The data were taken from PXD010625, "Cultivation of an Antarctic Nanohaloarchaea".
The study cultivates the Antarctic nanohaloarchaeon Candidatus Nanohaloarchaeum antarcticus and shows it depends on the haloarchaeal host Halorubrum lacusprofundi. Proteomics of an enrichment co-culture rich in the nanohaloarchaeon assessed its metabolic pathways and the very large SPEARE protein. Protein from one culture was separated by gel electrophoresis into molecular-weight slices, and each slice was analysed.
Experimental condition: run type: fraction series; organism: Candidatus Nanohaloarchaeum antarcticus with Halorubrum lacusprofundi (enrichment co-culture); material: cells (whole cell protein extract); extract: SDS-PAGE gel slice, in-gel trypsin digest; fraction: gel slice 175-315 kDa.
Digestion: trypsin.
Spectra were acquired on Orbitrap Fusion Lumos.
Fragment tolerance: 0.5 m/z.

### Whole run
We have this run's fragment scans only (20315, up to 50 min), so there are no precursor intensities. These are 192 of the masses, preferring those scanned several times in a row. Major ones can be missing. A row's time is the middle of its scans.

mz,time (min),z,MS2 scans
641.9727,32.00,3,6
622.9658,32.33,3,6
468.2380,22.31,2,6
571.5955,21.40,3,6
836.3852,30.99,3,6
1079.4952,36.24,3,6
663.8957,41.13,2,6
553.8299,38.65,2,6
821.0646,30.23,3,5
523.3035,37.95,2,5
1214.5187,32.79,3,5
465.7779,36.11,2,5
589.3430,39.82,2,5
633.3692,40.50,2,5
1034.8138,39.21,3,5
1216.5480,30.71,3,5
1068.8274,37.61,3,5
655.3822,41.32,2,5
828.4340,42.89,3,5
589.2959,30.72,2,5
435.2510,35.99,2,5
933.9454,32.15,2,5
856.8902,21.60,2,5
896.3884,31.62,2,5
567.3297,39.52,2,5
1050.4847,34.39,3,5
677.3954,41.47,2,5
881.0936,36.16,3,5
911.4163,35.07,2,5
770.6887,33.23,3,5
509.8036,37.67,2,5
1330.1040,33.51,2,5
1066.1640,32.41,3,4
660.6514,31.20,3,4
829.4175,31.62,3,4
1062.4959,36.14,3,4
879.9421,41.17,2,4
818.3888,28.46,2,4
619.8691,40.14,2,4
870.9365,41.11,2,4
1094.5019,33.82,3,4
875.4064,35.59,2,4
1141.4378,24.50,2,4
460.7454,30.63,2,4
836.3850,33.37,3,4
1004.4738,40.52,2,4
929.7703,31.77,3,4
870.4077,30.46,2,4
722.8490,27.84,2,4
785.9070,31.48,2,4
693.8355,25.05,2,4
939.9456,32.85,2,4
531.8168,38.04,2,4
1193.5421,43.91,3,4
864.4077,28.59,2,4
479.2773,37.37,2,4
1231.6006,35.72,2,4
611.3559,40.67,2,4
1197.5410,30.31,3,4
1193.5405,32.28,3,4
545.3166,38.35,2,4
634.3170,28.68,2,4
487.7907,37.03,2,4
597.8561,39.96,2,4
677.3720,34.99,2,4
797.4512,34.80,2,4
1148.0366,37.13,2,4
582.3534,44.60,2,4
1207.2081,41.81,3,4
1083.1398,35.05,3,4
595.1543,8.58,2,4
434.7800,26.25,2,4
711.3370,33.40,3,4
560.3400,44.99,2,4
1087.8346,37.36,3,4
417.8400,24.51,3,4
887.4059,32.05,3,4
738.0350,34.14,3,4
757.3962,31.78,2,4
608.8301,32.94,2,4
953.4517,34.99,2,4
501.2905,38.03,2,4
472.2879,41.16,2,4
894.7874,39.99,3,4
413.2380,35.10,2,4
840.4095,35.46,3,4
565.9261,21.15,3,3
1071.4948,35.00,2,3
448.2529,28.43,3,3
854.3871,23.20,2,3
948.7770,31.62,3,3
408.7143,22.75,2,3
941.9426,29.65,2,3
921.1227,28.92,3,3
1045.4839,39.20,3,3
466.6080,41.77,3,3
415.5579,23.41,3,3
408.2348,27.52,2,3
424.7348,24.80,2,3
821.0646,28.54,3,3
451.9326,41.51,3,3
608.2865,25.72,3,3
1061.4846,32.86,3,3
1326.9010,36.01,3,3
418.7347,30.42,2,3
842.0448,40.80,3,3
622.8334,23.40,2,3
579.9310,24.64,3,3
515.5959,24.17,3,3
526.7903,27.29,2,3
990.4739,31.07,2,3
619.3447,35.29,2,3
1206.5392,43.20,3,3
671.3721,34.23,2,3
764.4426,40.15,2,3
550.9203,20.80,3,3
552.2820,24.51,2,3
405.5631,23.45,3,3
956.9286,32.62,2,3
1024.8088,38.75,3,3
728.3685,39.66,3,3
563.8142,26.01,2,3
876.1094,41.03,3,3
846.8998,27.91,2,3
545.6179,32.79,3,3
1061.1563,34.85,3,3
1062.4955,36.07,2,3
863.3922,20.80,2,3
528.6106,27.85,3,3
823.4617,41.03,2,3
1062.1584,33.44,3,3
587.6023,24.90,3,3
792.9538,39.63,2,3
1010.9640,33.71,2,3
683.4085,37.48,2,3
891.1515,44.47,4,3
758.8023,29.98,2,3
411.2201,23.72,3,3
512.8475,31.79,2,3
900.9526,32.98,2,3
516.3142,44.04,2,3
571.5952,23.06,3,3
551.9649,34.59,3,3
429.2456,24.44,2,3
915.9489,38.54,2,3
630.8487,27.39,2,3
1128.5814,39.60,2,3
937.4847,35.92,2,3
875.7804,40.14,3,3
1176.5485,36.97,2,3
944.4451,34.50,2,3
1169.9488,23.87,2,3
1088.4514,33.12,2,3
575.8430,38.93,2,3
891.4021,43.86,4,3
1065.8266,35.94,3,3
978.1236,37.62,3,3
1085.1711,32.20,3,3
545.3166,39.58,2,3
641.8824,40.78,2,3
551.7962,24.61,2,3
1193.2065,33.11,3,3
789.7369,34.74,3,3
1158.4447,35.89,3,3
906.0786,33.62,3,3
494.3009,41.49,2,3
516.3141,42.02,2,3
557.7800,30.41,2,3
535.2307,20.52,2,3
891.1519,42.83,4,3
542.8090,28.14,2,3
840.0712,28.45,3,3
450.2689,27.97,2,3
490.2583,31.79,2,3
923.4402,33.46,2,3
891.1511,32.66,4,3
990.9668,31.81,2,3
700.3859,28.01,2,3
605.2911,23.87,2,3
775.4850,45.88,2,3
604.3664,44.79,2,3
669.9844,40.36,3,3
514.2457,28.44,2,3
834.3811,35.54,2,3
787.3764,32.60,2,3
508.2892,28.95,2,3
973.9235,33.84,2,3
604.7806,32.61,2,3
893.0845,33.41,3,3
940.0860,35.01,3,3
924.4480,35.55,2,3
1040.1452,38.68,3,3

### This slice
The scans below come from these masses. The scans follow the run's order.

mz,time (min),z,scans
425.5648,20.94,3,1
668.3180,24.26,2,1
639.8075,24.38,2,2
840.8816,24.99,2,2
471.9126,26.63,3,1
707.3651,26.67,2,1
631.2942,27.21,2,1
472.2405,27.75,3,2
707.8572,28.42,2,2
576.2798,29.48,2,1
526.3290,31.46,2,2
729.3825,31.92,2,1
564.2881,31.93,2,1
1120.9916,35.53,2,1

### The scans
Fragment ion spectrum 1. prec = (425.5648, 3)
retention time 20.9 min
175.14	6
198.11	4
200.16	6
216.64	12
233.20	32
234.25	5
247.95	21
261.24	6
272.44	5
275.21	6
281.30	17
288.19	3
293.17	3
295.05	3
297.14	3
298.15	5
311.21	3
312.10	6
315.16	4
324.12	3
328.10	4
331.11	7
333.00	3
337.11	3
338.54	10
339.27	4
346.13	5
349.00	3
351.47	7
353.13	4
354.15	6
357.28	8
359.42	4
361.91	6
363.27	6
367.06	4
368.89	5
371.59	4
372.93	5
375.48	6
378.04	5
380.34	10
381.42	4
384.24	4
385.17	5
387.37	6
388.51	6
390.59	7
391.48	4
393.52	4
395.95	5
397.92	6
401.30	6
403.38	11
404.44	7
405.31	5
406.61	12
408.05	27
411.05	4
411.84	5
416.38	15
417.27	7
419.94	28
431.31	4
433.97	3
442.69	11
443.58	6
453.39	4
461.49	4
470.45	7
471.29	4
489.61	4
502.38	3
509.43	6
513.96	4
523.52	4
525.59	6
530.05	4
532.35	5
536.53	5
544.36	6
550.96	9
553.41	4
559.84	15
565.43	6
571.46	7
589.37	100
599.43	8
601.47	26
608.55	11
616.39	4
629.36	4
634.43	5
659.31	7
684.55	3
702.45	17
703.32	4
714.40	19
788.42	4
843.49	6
Peak annotations: 175.14 is y1 | 216.64 is y3^2 | 281.30 is y4^2 | 338.54 is y5^2 | 403.38 is y6^2 | 559.84 is y9^2 | 357.28 is b3 | 599.43 is b5 | 714.40 is b6 | 843.49 is b7 | 550.96 is b9^2 or y9-H2O^2 | 419.94 is p-H2O^3
Peptide candidates: {"RTVIEDETRR": "99%"}

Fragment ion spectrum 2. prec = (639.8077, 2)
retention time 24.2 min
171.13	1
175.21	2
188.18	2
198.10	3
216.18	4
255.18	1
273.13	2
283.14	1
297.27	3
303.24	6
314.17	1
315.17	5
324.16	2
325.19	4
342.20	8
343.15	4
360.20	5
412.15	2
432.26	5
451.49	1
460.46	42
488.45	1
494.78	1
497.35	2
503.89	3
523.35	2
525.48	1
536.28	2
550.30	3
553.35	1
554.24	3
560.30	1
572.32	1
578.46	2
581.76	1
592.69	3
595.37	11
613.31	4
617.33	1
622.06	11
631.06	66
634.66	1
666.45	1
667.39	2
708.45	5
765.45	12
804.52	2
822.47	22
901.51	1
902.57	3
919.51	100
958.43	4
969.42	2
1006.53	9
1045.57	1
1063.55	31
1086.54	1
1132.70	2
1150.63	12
Peak annotations: 175.21 is y1 | 303.24 is y2 | 432.26 is y3 | 595.37 is y4 | 708.45 is y5 | 765.45 is y6 | 822.47 is y7 | 919.51 is y8 | 460.46 is y8^2 | 1006.53 is y9 | 503.89 is y9^2 | 1063.55 is y10 | 1150.63 is y11 | 216.18 is b2 | 360.20 is b4 | 804.52 is y7-H2O | 902.57 is y8-NH3 | 523.35 is y10-H2O^2 | 198.10 is b2-H2O | 342.20 is b4-H2O | 554.24 is b7-NH3 | 958.43 is b10-H2O | 631.06 is p-H2O^2
Peptide candidates: {"QSGSPGGLYEQR": "99%"}

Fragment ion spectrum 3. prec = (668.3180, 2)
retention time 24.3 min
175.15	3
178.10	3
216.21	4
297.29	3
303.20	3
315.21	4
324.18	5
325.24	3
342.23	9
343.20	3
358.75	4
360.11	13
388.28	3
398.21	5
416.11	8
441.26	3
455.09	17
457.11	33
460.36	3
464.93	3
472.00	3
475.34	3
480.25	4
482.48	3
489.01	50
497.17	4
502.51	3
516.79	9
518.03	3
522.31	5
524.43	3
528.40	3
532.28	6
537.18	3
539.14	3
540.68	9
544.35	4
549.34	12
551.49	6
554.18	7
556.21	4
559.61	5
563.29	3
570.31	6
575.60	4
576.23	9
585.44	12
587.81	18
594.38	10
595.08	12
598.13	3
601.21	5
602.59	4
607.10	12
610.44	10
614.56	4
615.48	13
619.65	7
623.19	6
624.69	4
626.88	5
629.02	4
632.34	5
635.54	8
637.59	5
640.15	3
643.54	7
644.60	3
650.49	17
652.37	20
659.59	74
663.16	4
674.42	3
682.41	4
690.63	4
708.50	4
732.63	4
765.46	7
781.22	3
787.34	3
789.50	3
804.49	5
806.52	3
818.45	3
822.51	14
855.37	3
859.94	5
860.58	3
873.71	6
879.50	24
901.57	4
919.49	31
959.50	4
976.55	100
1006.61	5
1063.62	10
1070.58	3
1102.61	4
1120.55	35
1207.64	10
Against scan 2, the neutral mass is about 57.02 Da heavier. Shared peaks include scan 2's b2, b4, y1 and y2. Moved by the same mass: that scan's y4 to 652.37, y5 to 765.46, y6 to 822.51, y7 to 879.50, y8 to 976.55.
Peak annotations: 175.15 is y1 | 303.20 is y2 | 652.37 is y4 | 765.46 is y5 | 822.51 is y6 | 879.50 is y7 | 976.55 is y8 | 489.01 is y8^2 | 1063.62 is y9 | 1120.55 is y10 | 1207.64 is y11 | 216.21 is b2 | 360.11 is b4 | 457.11 is b5 | 804.49 is y6-H2O | 959.50 is y8-NH3 | 1102.61 is y10-H2O | 342.23 is b4-H2O | 497.17 is b6-NH3 | 554.18 is b7-NH3 | 659.59 is p-H2O^2
Peptide candidates: {"QSGSPGGLYE(cam)QR": "70%", "none of these": "30%"}

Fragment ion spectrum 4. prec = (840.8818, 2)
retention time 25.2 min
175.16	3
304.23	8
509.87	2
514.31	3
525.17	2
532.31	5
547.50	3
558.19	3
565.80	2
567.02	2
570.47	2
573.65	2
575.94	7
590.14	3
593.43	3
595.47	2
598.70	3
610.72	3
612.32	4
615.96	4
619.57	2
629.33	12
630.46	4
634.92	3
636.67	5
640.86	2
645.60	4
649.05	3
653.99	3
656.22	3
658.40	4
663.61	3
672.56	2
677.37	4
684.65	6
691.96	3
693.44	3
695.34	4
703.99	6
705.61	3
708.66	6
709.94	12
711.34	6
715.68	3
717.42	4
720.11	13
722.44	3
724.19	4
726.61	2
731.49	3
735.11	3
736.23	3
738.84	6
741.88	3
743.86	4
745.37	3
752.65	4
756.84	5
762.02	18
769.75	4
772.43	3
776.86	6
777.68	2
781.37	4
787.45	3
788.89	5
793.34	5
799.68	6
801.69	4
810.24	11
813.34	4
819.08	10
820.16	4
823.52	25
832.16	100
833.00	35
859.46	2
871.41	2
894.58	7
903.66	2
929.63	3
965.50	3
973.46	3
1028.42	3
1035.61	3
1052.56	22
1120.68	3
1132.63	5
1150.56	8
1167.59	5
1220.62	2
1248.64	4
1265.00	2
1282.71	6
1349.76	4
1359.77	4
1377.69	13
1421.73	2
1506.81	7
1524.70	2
Peak annotations: no assignments
Peptide candidates: unidentified

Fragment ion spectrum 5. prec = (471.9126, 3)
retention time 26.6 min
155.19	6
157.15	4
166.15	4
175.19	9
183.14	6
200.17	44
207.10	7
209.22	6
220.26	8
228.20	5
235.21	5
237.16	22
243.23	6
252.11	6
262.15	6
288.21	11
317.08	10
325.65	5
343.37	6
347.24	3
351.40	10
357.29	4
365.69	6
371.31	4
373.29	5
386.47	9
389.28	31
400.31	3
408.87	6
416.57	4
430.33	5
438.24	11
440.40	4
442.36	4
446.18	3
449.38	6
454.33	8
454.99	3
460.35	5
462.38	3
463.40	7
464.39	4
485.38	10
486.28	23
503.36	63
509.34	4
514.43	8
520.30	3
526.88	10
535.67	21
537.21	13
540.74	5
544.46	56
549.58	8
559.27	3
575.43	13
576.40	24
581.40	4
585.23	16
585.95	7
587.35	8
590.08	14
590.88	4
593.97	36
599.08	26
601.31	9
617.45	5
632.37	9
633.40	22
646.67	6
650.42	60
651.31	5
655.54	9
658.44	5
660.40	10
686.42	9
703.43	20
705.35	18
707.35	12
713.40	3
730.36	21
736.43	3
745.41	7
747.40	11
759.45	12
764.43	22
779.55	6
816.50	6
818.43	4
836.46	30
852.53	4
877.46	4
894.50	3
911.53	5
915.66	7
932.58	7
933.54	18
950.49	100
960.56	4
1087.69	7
Peak annotations: 175.19 is y1 | 288.21 is y2 | 389.28 is y3 | 503.36 is y4 | 650.42 is y5 | 779.55 is y6 | 836.46 is y7 | 950.49 is y8 | 1087.69 is y9 | 544.46 is y9^2 | 593.97 is y10^2 | 228.20 is b2 | 764.43 is b7 | 911.53 is b8 | 157.15 is y1-H2O | 371.31 is y3-H2O | 485.38 is y4-H2O | 486.28 is y4-NH3 | 632.37 is y5-H2O | 633.40 is y5-NH3 | 747.40 is b7-NH3 | 200.17 is a2 | 651.31 is y5 M+1
Peptide candidates: {"NIVHNGEFNTIR": "99%"}

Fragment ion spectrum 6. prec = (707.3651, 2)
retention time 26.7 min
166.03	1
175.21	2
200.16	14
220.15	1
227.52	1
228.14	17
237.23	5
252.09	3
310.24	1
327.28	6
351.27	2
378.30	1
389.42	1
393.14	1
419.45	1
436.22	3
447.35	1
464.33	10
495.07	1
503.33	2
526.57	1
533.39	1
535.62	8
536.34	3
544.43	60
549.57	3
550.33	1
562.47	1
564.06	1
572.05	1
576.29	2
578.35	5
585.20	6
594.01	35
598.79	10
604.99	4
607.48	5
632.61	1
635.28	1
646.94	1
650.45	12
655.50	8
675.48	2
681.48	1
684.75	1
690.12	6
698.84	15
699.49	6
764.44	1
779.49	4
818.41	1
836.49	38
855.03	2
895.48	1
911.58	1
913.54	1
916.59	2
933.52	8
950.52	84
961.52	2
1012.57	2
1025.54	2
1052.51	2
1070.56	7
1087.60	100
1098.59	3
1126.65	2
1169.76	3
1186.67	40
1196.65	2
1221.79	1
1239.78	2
The same neutral mass as scan 5, at another charge and at about the same time. Shared peaks include scan 5's y4, y5, y6, y7, y8, y9, y9^2 and y10^2.
Peak annotations: 175.21 is y1 | 503.33 is y4 | 650.45 is y5 | 779.49 is y6 | 836.49 is y7 | 950.52 is y8 | 1087.60 is y9 | 544.43 is y9^2 | 1186.67 is y10 | 594.01 is y10^2 | 228.14 is b2 | 327.28 is b3 | 464.33 is b4 | 578.35 is b5 | 1025.54 is b9 | 933.52 is y8-NH3 | 1070.56 is y9-NH3 | 535.62 is y9-H2O^2 | 1169.76 is y10-NH3 | 200.16 is a2 | 436.22 is a4 | 607.48 is a6 | 1098.59 is a10
Peptide candidates: {"NIVHNGEFNTIR": "99%"}

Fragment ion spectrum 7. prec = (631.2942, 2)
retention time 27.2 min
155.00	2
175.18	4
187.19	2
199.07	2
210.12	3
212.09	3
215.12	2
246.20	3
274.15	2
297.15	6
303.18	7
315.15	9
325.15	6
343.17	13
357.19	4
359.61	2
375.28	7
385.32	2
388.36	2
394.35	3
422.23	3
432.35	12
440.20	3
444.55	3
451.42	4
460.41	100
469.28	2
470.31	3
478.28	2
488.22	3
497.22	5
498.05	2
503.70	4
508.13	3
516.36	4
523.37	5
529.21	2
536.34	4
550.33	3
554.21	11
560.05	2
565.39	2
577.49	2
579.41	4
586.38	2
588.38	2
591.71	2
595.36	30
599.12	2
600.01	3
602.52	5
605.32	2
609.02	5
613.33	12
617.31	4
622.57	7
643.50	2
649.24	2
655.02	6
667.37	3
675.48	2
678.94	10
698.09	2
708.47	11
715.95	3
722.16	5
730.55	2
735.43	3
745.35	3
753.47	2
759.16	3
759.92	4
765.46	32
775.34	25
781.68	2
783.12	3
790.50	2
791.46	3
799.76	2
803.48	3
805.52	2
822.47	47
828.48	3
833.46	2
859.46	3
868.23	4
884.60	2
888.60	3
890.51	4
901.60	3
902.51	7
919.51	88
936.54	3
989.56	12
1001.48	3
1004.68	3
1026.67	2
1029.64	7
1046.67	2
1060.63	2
Compared with scan 2, the neutral mass is about 17.03 Da lighter. The peaks in common include scan 2's y2, y3, y4, y5, y6, y7, y8 and y8^2. Moved by the same mass: that scan's b2 to 199.07, b4 to 343.17.
Peak annotations: 175.18 is y1 | 303.18 is y2 | 432.35 is y3 | 595.36 is y4 | 708.47 is y5 | 765.46 is y6 | 822.47 is y7 | 919.51 is y8 | 460.41 is y8^2 | 199.07 is b2 | 343.17 is b4 | 440.20 is b5 | 497.22 is b6 | 554.21 is b7 | 667.37 is b8 | 901.60 is y8-H2O | 902.51 is y8-NH3 | 989.56 is y9-NH3 | 325.15 is b4-H2O | 422.23 is b5-H2O | 536.34 is b7-H2O | 315.15 is a4 | 498.05 is b6 M+1
Peptide candidates: {"(pyro)-QSGSPGGLYEQR": "99%"}

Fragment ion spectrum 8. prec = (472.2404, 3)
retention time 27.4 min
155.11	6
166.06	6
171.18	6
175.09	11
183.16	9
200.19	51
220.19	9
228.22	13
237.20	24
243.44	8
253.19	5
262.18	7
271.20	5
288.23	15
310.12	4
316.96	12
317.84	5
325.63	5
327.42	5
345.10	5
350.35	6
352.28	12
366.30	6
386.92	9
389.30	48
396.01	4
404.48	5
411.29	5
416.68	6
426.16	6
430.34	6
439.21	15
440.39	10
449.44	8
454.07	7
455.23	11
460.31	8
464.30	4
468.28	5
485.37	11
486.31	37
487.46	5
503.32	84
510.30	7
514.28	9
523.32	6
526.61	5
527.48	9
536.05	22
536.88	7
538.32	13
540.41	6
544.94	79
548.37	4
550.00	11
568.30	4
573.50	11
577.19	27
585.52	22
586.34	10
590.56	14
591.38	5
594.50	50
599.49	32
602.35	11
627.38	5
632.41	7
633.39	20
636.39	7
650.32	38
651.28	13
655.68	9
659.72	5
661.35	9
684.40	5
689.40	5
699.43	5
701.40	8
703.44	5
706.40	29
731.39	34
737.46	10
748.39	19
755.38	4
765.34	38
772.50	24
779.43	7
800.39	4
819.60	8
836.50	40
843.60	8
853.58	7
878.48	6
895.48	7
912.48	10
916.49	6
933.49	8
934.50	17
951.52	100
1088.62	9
Relative to scan 5, this peptide measures about 0.98 Da heavier. The peaks in common include that scan's y1, y2, y3, y4, y5, y6, y7 and y9^2.
Peak annotations: 175.09 is y1 | 288.23 is y2 | 389.30 is y3 | 503.32 is y4 | 650.32 is y5 | 779.43 is y6 | 836.50 is y7 | 951.52 is y8 | 1088.62 is y9 | 544.94 is y9^2 | 594.50 is y10^2 | 228.22 is b2 | 464.30 is b4 | 636.39 is b6 | 765.34 is b7 | 912.48 is b8 | 271.20 is y2-NH3 | 485.37 is y4-H2O | 486.31 is y4-NH3 | 632.41 is y5-H2O | 633.39 is y5-NH3 | 933.49 is y8-H2O | 934.50 is y8-NH3 | 748.39 is b7-NH3 | 200.19 is a2 | 487.46 is y4-NH3 M+1 | 651.28 is y5 M+1
Peptide candidates: {"NIVHN(deam)GEFNTIR": "99%"}

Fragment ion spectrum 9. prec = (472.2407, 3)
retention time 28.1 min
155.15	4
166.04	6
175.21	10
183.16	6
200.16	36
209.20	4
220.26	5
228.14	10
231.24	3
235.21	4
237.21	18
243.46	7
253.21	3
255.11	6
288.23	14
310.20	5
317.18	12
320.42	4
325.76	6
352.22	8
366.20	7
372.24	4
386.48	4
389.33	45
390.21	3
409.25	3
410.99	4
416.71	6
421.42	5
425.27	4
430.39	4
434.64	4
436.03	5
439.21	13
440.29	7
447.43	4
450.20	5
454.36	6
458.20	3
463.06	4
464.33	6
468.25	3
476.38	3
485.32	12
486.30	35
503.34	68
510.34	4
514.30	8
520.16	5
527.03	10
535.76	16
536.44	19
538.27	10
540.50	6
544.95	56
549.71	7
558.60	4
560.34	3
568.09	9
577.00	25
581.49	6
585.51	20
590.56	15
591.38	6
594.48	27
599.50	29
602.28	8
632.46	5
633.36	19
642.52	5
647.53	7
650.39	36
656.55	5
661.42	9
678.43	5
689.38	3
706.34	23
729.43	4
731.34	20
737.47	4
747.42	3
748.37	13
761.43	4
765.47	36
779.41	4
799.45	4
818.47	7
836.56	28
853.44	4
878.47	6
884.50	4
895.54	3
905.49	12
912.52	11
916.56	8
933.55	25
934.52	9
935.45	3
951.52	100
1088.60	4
The same precursor as scan 8. The peaks in common include scan 8's y4, y5, y6, y7, y8, y9, y9^2 and y10^2.
Peak annotations: 175.21 is y1 | 288.23 is y2 | 389.33 is y3 | 503.34 is y4 | 650.39 is y5 | 779.41 is y6 | 836.56 is y7 | 951.52 is y8 | 476.38 is y8^2 | 1088.60 is y9 | 544.95 is y9^2 | 594.48 is y10^2 | 228.14 is b2 | 464.33 is b4 | 765.47 is b7 | 912.52 is b8 | 372.24 is y3-NH3 | 485.32 is y4-H2O | 486.30 is y4-NH3 | 633.36 is y5-NH3 | 585.51 is y10-H2O^2 | 747.42 is b7-H2O | 748.37 is b7-NH3 | 200.16 is a2
Peptide candidates: {"NIVHN(deam)GEFNTIR": "99%"}

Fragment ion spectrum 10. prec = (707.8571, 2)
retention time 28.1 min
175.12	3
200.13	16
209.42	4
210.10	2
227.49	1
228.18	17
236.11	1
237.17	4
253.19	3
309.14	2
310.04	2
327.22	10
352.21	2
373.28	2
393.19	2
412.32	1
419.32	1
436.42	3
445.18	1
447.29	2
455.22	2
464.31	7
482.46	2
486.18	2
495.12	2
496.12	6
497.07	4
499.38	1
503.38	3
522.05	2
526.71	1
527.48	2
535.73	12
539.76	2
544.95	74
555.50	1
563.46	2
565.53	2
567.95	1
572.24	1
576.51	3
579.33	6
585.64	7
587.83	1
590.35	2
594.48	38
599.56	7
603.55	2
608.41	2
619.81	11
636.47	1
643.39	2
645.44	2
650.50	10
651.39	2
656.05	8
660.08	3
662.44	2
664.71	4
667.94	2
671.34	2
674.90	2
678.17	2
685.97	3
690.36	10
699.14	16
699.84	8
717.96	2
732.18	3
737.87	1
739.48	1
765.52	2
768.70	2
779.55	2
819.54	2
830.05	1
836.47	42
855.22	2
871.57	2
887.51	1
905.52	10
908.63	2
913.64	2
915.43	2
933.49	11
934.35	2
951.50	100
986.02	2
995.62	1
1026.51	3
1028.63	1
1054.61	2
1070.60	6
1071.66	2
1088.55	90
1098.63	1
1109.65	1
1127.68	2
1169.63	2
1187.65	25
The same neutral mass as scan 8, at another charge. Shared peaks include that scan's y4, y5, y6, y7, y8, y9, y9^2 and y10^2.
Peak annotations: 175.12 is y1 | 503.38 is y4 | 650.50 is y5 | 779.55 is y6 | 836.47 is y7 | 951.50 is y8 | 1088.55 is y9 | 544.95 is y9^2 | 1187.65 is y10 | 594.48 is y10^2 | 228.18 is b2 | 327.22 is b3 | 464.31 is b4 | 579.33 is b5 | 765.52 is b7 | 1026.51 is b9 | 933.49 is y8-H2O | 1070.60 is y9-H2O | 535.73 is y9-H2O^2 | 1169.63 is y10-H2O | 309.14 is b3-H2O | 200.13 is a2 | 436.42 is a4 | 699.14 is p-H2O^2 | 699.84 is p-NH3^2 | 651.39 is y5 M+1 | 934.35 is y8-H2O M+1 | 1071.66 is y9-H2O M+1
Peptide candidates: {"NIVHN(deam)GEFNTIR": "99%"}

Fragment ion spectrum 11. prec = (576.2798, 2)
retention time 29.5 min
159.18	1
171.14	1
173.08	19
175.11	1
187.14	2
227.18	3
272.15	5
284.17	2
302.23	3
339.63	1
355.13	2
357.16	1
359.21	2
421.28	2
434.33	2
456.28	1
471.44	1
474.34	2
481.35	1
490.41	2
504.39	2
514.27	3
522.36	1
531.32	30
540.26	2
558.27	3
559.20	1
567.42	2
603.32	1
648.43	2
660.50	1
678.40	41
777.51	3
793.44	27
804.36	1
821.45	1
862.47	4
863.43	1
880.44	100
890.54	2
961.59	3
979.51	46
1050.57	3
Peak annotations: 531.32 is y4 | 678.40 is y5 | 793.44 is y6 | 880.44 is y7 | 979.51 is y8 | 1050.57 is y9 | 173.08 is b2 | 272.15 is b3 | 514.27 is y4-NH3 | 862.47 is y7-H2O | 961.59 is y8-H2O
Peptide candidates: {"TAVSDFPQMR": "99%"}

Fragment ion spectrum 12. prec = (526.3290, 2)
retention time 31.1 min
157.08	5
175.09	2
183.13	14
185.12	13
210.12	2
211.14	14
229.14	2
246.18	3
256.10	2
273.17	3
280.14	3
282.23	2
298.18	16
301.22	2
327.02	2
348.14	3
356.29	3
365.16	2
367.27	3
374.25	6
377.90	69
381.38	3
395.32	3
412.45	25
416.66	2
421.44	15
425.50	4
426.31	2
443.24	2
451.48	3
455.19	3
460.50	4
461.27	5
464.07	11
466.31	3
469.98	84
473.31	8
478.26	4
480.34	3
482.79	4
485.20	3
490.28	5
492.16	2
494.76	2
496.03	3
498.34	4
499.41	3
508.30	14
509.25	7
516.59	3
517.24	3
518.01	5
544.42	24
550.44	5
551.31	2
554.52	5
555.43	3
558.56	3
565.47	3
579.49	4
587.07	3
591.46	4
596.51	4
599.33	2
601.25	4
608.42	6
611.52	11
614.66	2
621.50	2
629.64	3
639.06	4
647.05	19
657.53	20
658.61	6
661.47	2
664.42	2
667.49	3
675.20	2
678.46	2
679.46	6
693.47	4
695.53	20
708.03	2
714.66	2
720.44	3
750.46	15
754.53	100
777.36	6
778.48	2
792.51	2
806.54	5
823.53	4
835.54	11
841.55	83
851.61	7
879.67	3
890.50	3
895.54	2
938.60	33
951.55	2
Peak annotations: 246.18 is y2 | 374.25 is y3 | 473.31 is y4 | 544.42 is y5 | 657.53 is y6 | 754.53 is y7 | 377.90 is y7^2 | 841.55 is y8 | 421.44 is y8^2 | 938.60 is y9 | 469.98 is y9^2 | 211.14 is b2 | 298.18 is b3 | 395.32 is b4 | 508.30 is b5 | 678.46 is b7 | 806.54 is b8 | 356.29 is y3-H2O | 823.53 is y8-H2O | 412.45 is y8-H2O^2 | 280.14 is b3-H2O | 183.13 is a2 | 367.27 is a4 | 658.61 is y6 M+1
Peptide candidates: {"LPSPIAVQVK": "99%"}

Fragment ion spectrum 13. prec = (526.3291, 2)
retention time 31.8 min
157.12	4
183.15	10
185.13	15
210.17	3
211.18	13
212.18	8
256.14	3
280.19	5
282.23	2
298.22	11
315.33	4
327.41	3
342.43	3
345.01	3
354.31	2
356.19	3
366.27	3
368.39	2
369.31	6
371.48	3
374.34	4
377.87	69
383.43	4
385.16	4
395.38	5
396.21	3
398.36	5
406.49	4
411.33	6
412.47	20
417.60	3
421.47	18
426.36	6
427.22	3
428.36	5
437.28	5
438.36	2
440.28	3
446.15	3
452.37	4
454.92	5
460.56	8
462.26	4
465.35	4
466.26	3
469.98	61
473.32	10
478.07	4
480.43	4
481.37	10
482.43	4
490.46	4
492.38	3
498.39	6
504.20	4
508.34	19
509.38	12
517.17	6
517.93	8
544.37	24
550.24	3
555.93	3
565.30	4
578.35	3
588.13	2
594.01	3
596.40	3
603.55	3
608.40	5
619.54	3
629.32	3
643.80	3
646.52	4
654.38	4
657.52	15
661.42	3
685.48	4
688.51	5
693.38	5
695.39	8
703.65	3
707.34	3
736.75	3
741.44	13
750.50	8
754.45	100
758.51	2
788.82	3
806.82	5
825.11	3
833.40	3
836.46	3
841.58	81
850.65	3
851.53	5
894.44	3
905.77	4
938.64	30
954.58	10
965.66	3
The same precursor as scan 12. Shared peaks include scan 12's y5, y6, y7, y7^2, y8, y8^2, y9 and y9^2.
Peak annotations: 374.34 is y3 | 473.32 is y4 | 544.37 is y5 | 657.52 is y6 | 754.45 is y7 | 377.87 is y7^2 | 841.58 is y8 | 421.47 is y8^2 | 938.64 is y9 | 469.98 is y9^2 | 211.18 is b2 | 298.22 is b3 | 508.34 is b5 | 412.47 is y8-H2O^2 | 280.19 is b3-H2O | 183.15 is a2
Peptide candidates: {"LPSPIAVQVK": "99%"}

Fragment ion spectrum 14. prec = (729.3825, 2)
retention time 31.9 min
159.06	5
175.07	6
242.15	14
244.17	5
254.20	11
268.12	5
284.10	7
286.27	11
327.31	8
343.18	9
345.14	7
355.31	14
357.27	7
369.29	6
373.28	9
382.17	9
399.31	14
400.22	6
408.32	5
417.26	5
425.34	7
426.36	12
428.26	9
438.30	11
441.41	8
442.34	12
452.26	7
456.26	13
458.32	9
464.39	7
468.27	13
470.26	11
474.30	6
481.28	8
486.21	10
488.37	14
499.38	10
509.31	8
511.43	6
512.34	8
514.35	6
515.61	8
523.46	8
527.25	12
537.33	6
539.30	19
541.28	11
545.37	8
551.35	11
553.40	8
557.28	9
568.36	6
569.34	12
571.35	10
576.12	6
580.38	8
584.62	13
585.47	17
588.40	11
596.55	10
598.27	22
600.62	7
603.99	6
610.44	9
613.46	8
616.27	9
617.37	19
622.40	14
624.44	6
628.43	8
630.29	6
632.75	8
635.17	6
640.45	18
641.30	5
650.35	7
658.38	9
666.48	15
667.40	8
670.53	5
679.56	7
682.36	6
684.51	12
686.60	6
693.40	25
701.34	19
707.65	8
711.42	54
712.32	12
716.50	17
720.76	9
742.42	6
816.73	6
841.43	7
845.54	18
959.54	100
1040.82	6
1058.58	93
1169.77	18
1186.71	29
Peak annotations: 175.07 is y1 | 417.26 is y3 | 488.37 is y4 | 617.37 is y5 | 716.50 is y6 | 845.54 is y7 | 959.54 is y8 | 1058.58 is y9 | 1186.71 is y10 | 159.06 is b2 | 499.38 is b5 | 613.46 is b6 | 742.42 is b7 | 841.43 is b8 | 286.27 is y2-H2O | 399.31 is y3-H2O | 254.20 is b3-H2O | 481.28 is b5-H2O | 244.17 is a3
Peptide candidates: {"GTLQVNEVEALER": "99%"}

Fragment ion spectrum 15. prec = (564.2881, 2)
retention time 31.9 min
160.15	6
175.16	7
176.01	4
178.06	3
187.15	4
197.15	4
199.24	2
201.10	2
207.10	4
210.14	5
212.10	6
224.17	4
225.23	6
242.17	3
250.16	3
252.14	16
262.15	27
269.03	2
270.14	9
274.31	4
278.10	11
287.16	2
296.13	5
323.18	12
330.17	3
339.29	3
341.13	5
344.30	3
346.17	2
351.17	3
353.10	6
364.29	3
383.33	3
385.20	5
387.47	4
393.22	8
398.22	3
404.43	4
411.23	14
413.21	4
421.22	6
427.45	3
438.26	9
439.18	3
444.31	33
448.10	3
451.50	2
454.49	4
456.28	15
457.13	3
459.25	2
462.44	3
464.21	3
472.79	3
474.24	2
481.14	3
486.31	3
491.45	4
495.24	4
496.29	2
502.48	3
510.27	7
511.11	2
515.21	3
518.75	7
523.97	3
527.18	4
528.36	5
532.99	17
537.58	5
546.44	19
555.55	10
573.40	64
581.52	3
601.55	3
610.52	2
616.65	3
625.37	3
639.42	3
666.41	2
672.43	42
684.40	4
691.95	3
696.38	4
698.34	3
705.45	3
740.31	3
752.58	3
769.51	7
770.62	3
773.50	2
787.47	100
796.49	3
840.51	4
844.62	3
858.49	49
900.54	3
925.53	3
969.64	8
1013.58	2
Peak annotations: no assignments
Peptide candidates: no confident match

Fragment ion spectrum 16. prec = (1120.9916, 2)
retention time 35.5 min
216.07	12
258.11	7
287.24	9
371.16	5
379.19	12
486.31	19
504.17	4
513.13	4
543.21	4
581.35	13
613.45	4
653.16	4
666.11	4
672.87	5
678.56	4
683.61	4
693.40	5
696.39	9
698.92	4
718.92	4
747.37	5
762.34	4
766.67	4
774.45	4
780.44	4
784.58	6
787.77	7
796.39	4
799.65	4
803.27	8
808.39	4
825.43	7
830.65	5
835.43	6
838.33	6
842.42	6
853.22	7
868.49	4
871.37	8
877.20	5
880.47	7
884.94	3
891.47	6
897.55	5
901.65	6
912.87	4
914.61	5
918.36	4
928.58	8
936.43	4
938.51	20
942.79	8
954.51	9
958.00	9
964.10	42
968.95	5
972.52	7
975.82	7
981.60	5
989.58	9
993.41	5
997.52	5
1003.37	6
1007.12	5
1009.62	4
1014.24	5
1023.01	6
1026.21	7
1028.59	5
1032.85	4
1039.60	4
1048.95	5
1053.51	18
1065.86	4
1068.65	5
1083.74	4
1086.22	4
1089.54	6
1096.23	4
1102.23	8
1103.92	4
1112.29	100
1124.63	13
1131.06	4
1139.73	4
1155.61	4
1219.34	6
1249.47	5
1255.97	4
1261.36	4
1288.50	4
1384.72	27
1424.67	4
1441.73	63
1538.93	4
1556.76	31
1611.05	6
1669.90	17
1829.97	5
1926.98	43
Peak annotations: 379.19 is y3 | 581.35 is y5 | 696.39 is y6 | 825.43 is y7 | 938.51 is y8 | 1053.51 is y9 | 1124.63 is y10 | 1384.72 is y12 | 1441.73 is y13 | 1556.76 is y14 | 1669.90 is y15 | 835.43 is y15^2 | 1829.97 is y16 | 1926.98 is y17 | 964.10 is y17^2 | 216.07 is b3 | 954.51 is b10 | 808.39 is y7-NH3 | 1424.67 is y13-NH3 | 936.43 is b10-H2O | 287.24 is a4 | 1112.29 is p-H2O^2
Peptide candidates: {"SAGVPC(cam)LDGPYADIEDSDGFR": "99%"}

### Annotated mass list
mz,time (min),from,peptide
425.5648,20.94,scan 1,RTVIEDETRR
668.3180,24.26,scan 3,QSGSPGGLYE(cam)QR (uncertain)
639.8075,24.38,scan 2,QSGSPGGLYEQR
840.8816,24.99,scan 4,unknown
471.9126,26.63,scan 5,NIVHNGEFNTIR
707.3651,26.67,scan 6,NIVHNGEFNTIR
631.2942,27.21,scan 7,(pyro)-QSGSPGGLYEQR
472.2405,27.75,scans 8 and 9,NIVHN(deam)GEFNTIR
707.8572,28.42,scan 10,NIVHN(deam)GEFNTIR
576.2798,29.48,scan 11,TAVSDFPQMR
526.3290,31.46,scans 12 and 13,LPSPIAVQVK
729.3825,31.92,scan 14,GTLQVNEVEALER
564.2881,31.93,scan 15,unknown
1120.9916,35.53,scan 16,SAGVPC(cam)LDGPYADIEDSDGFR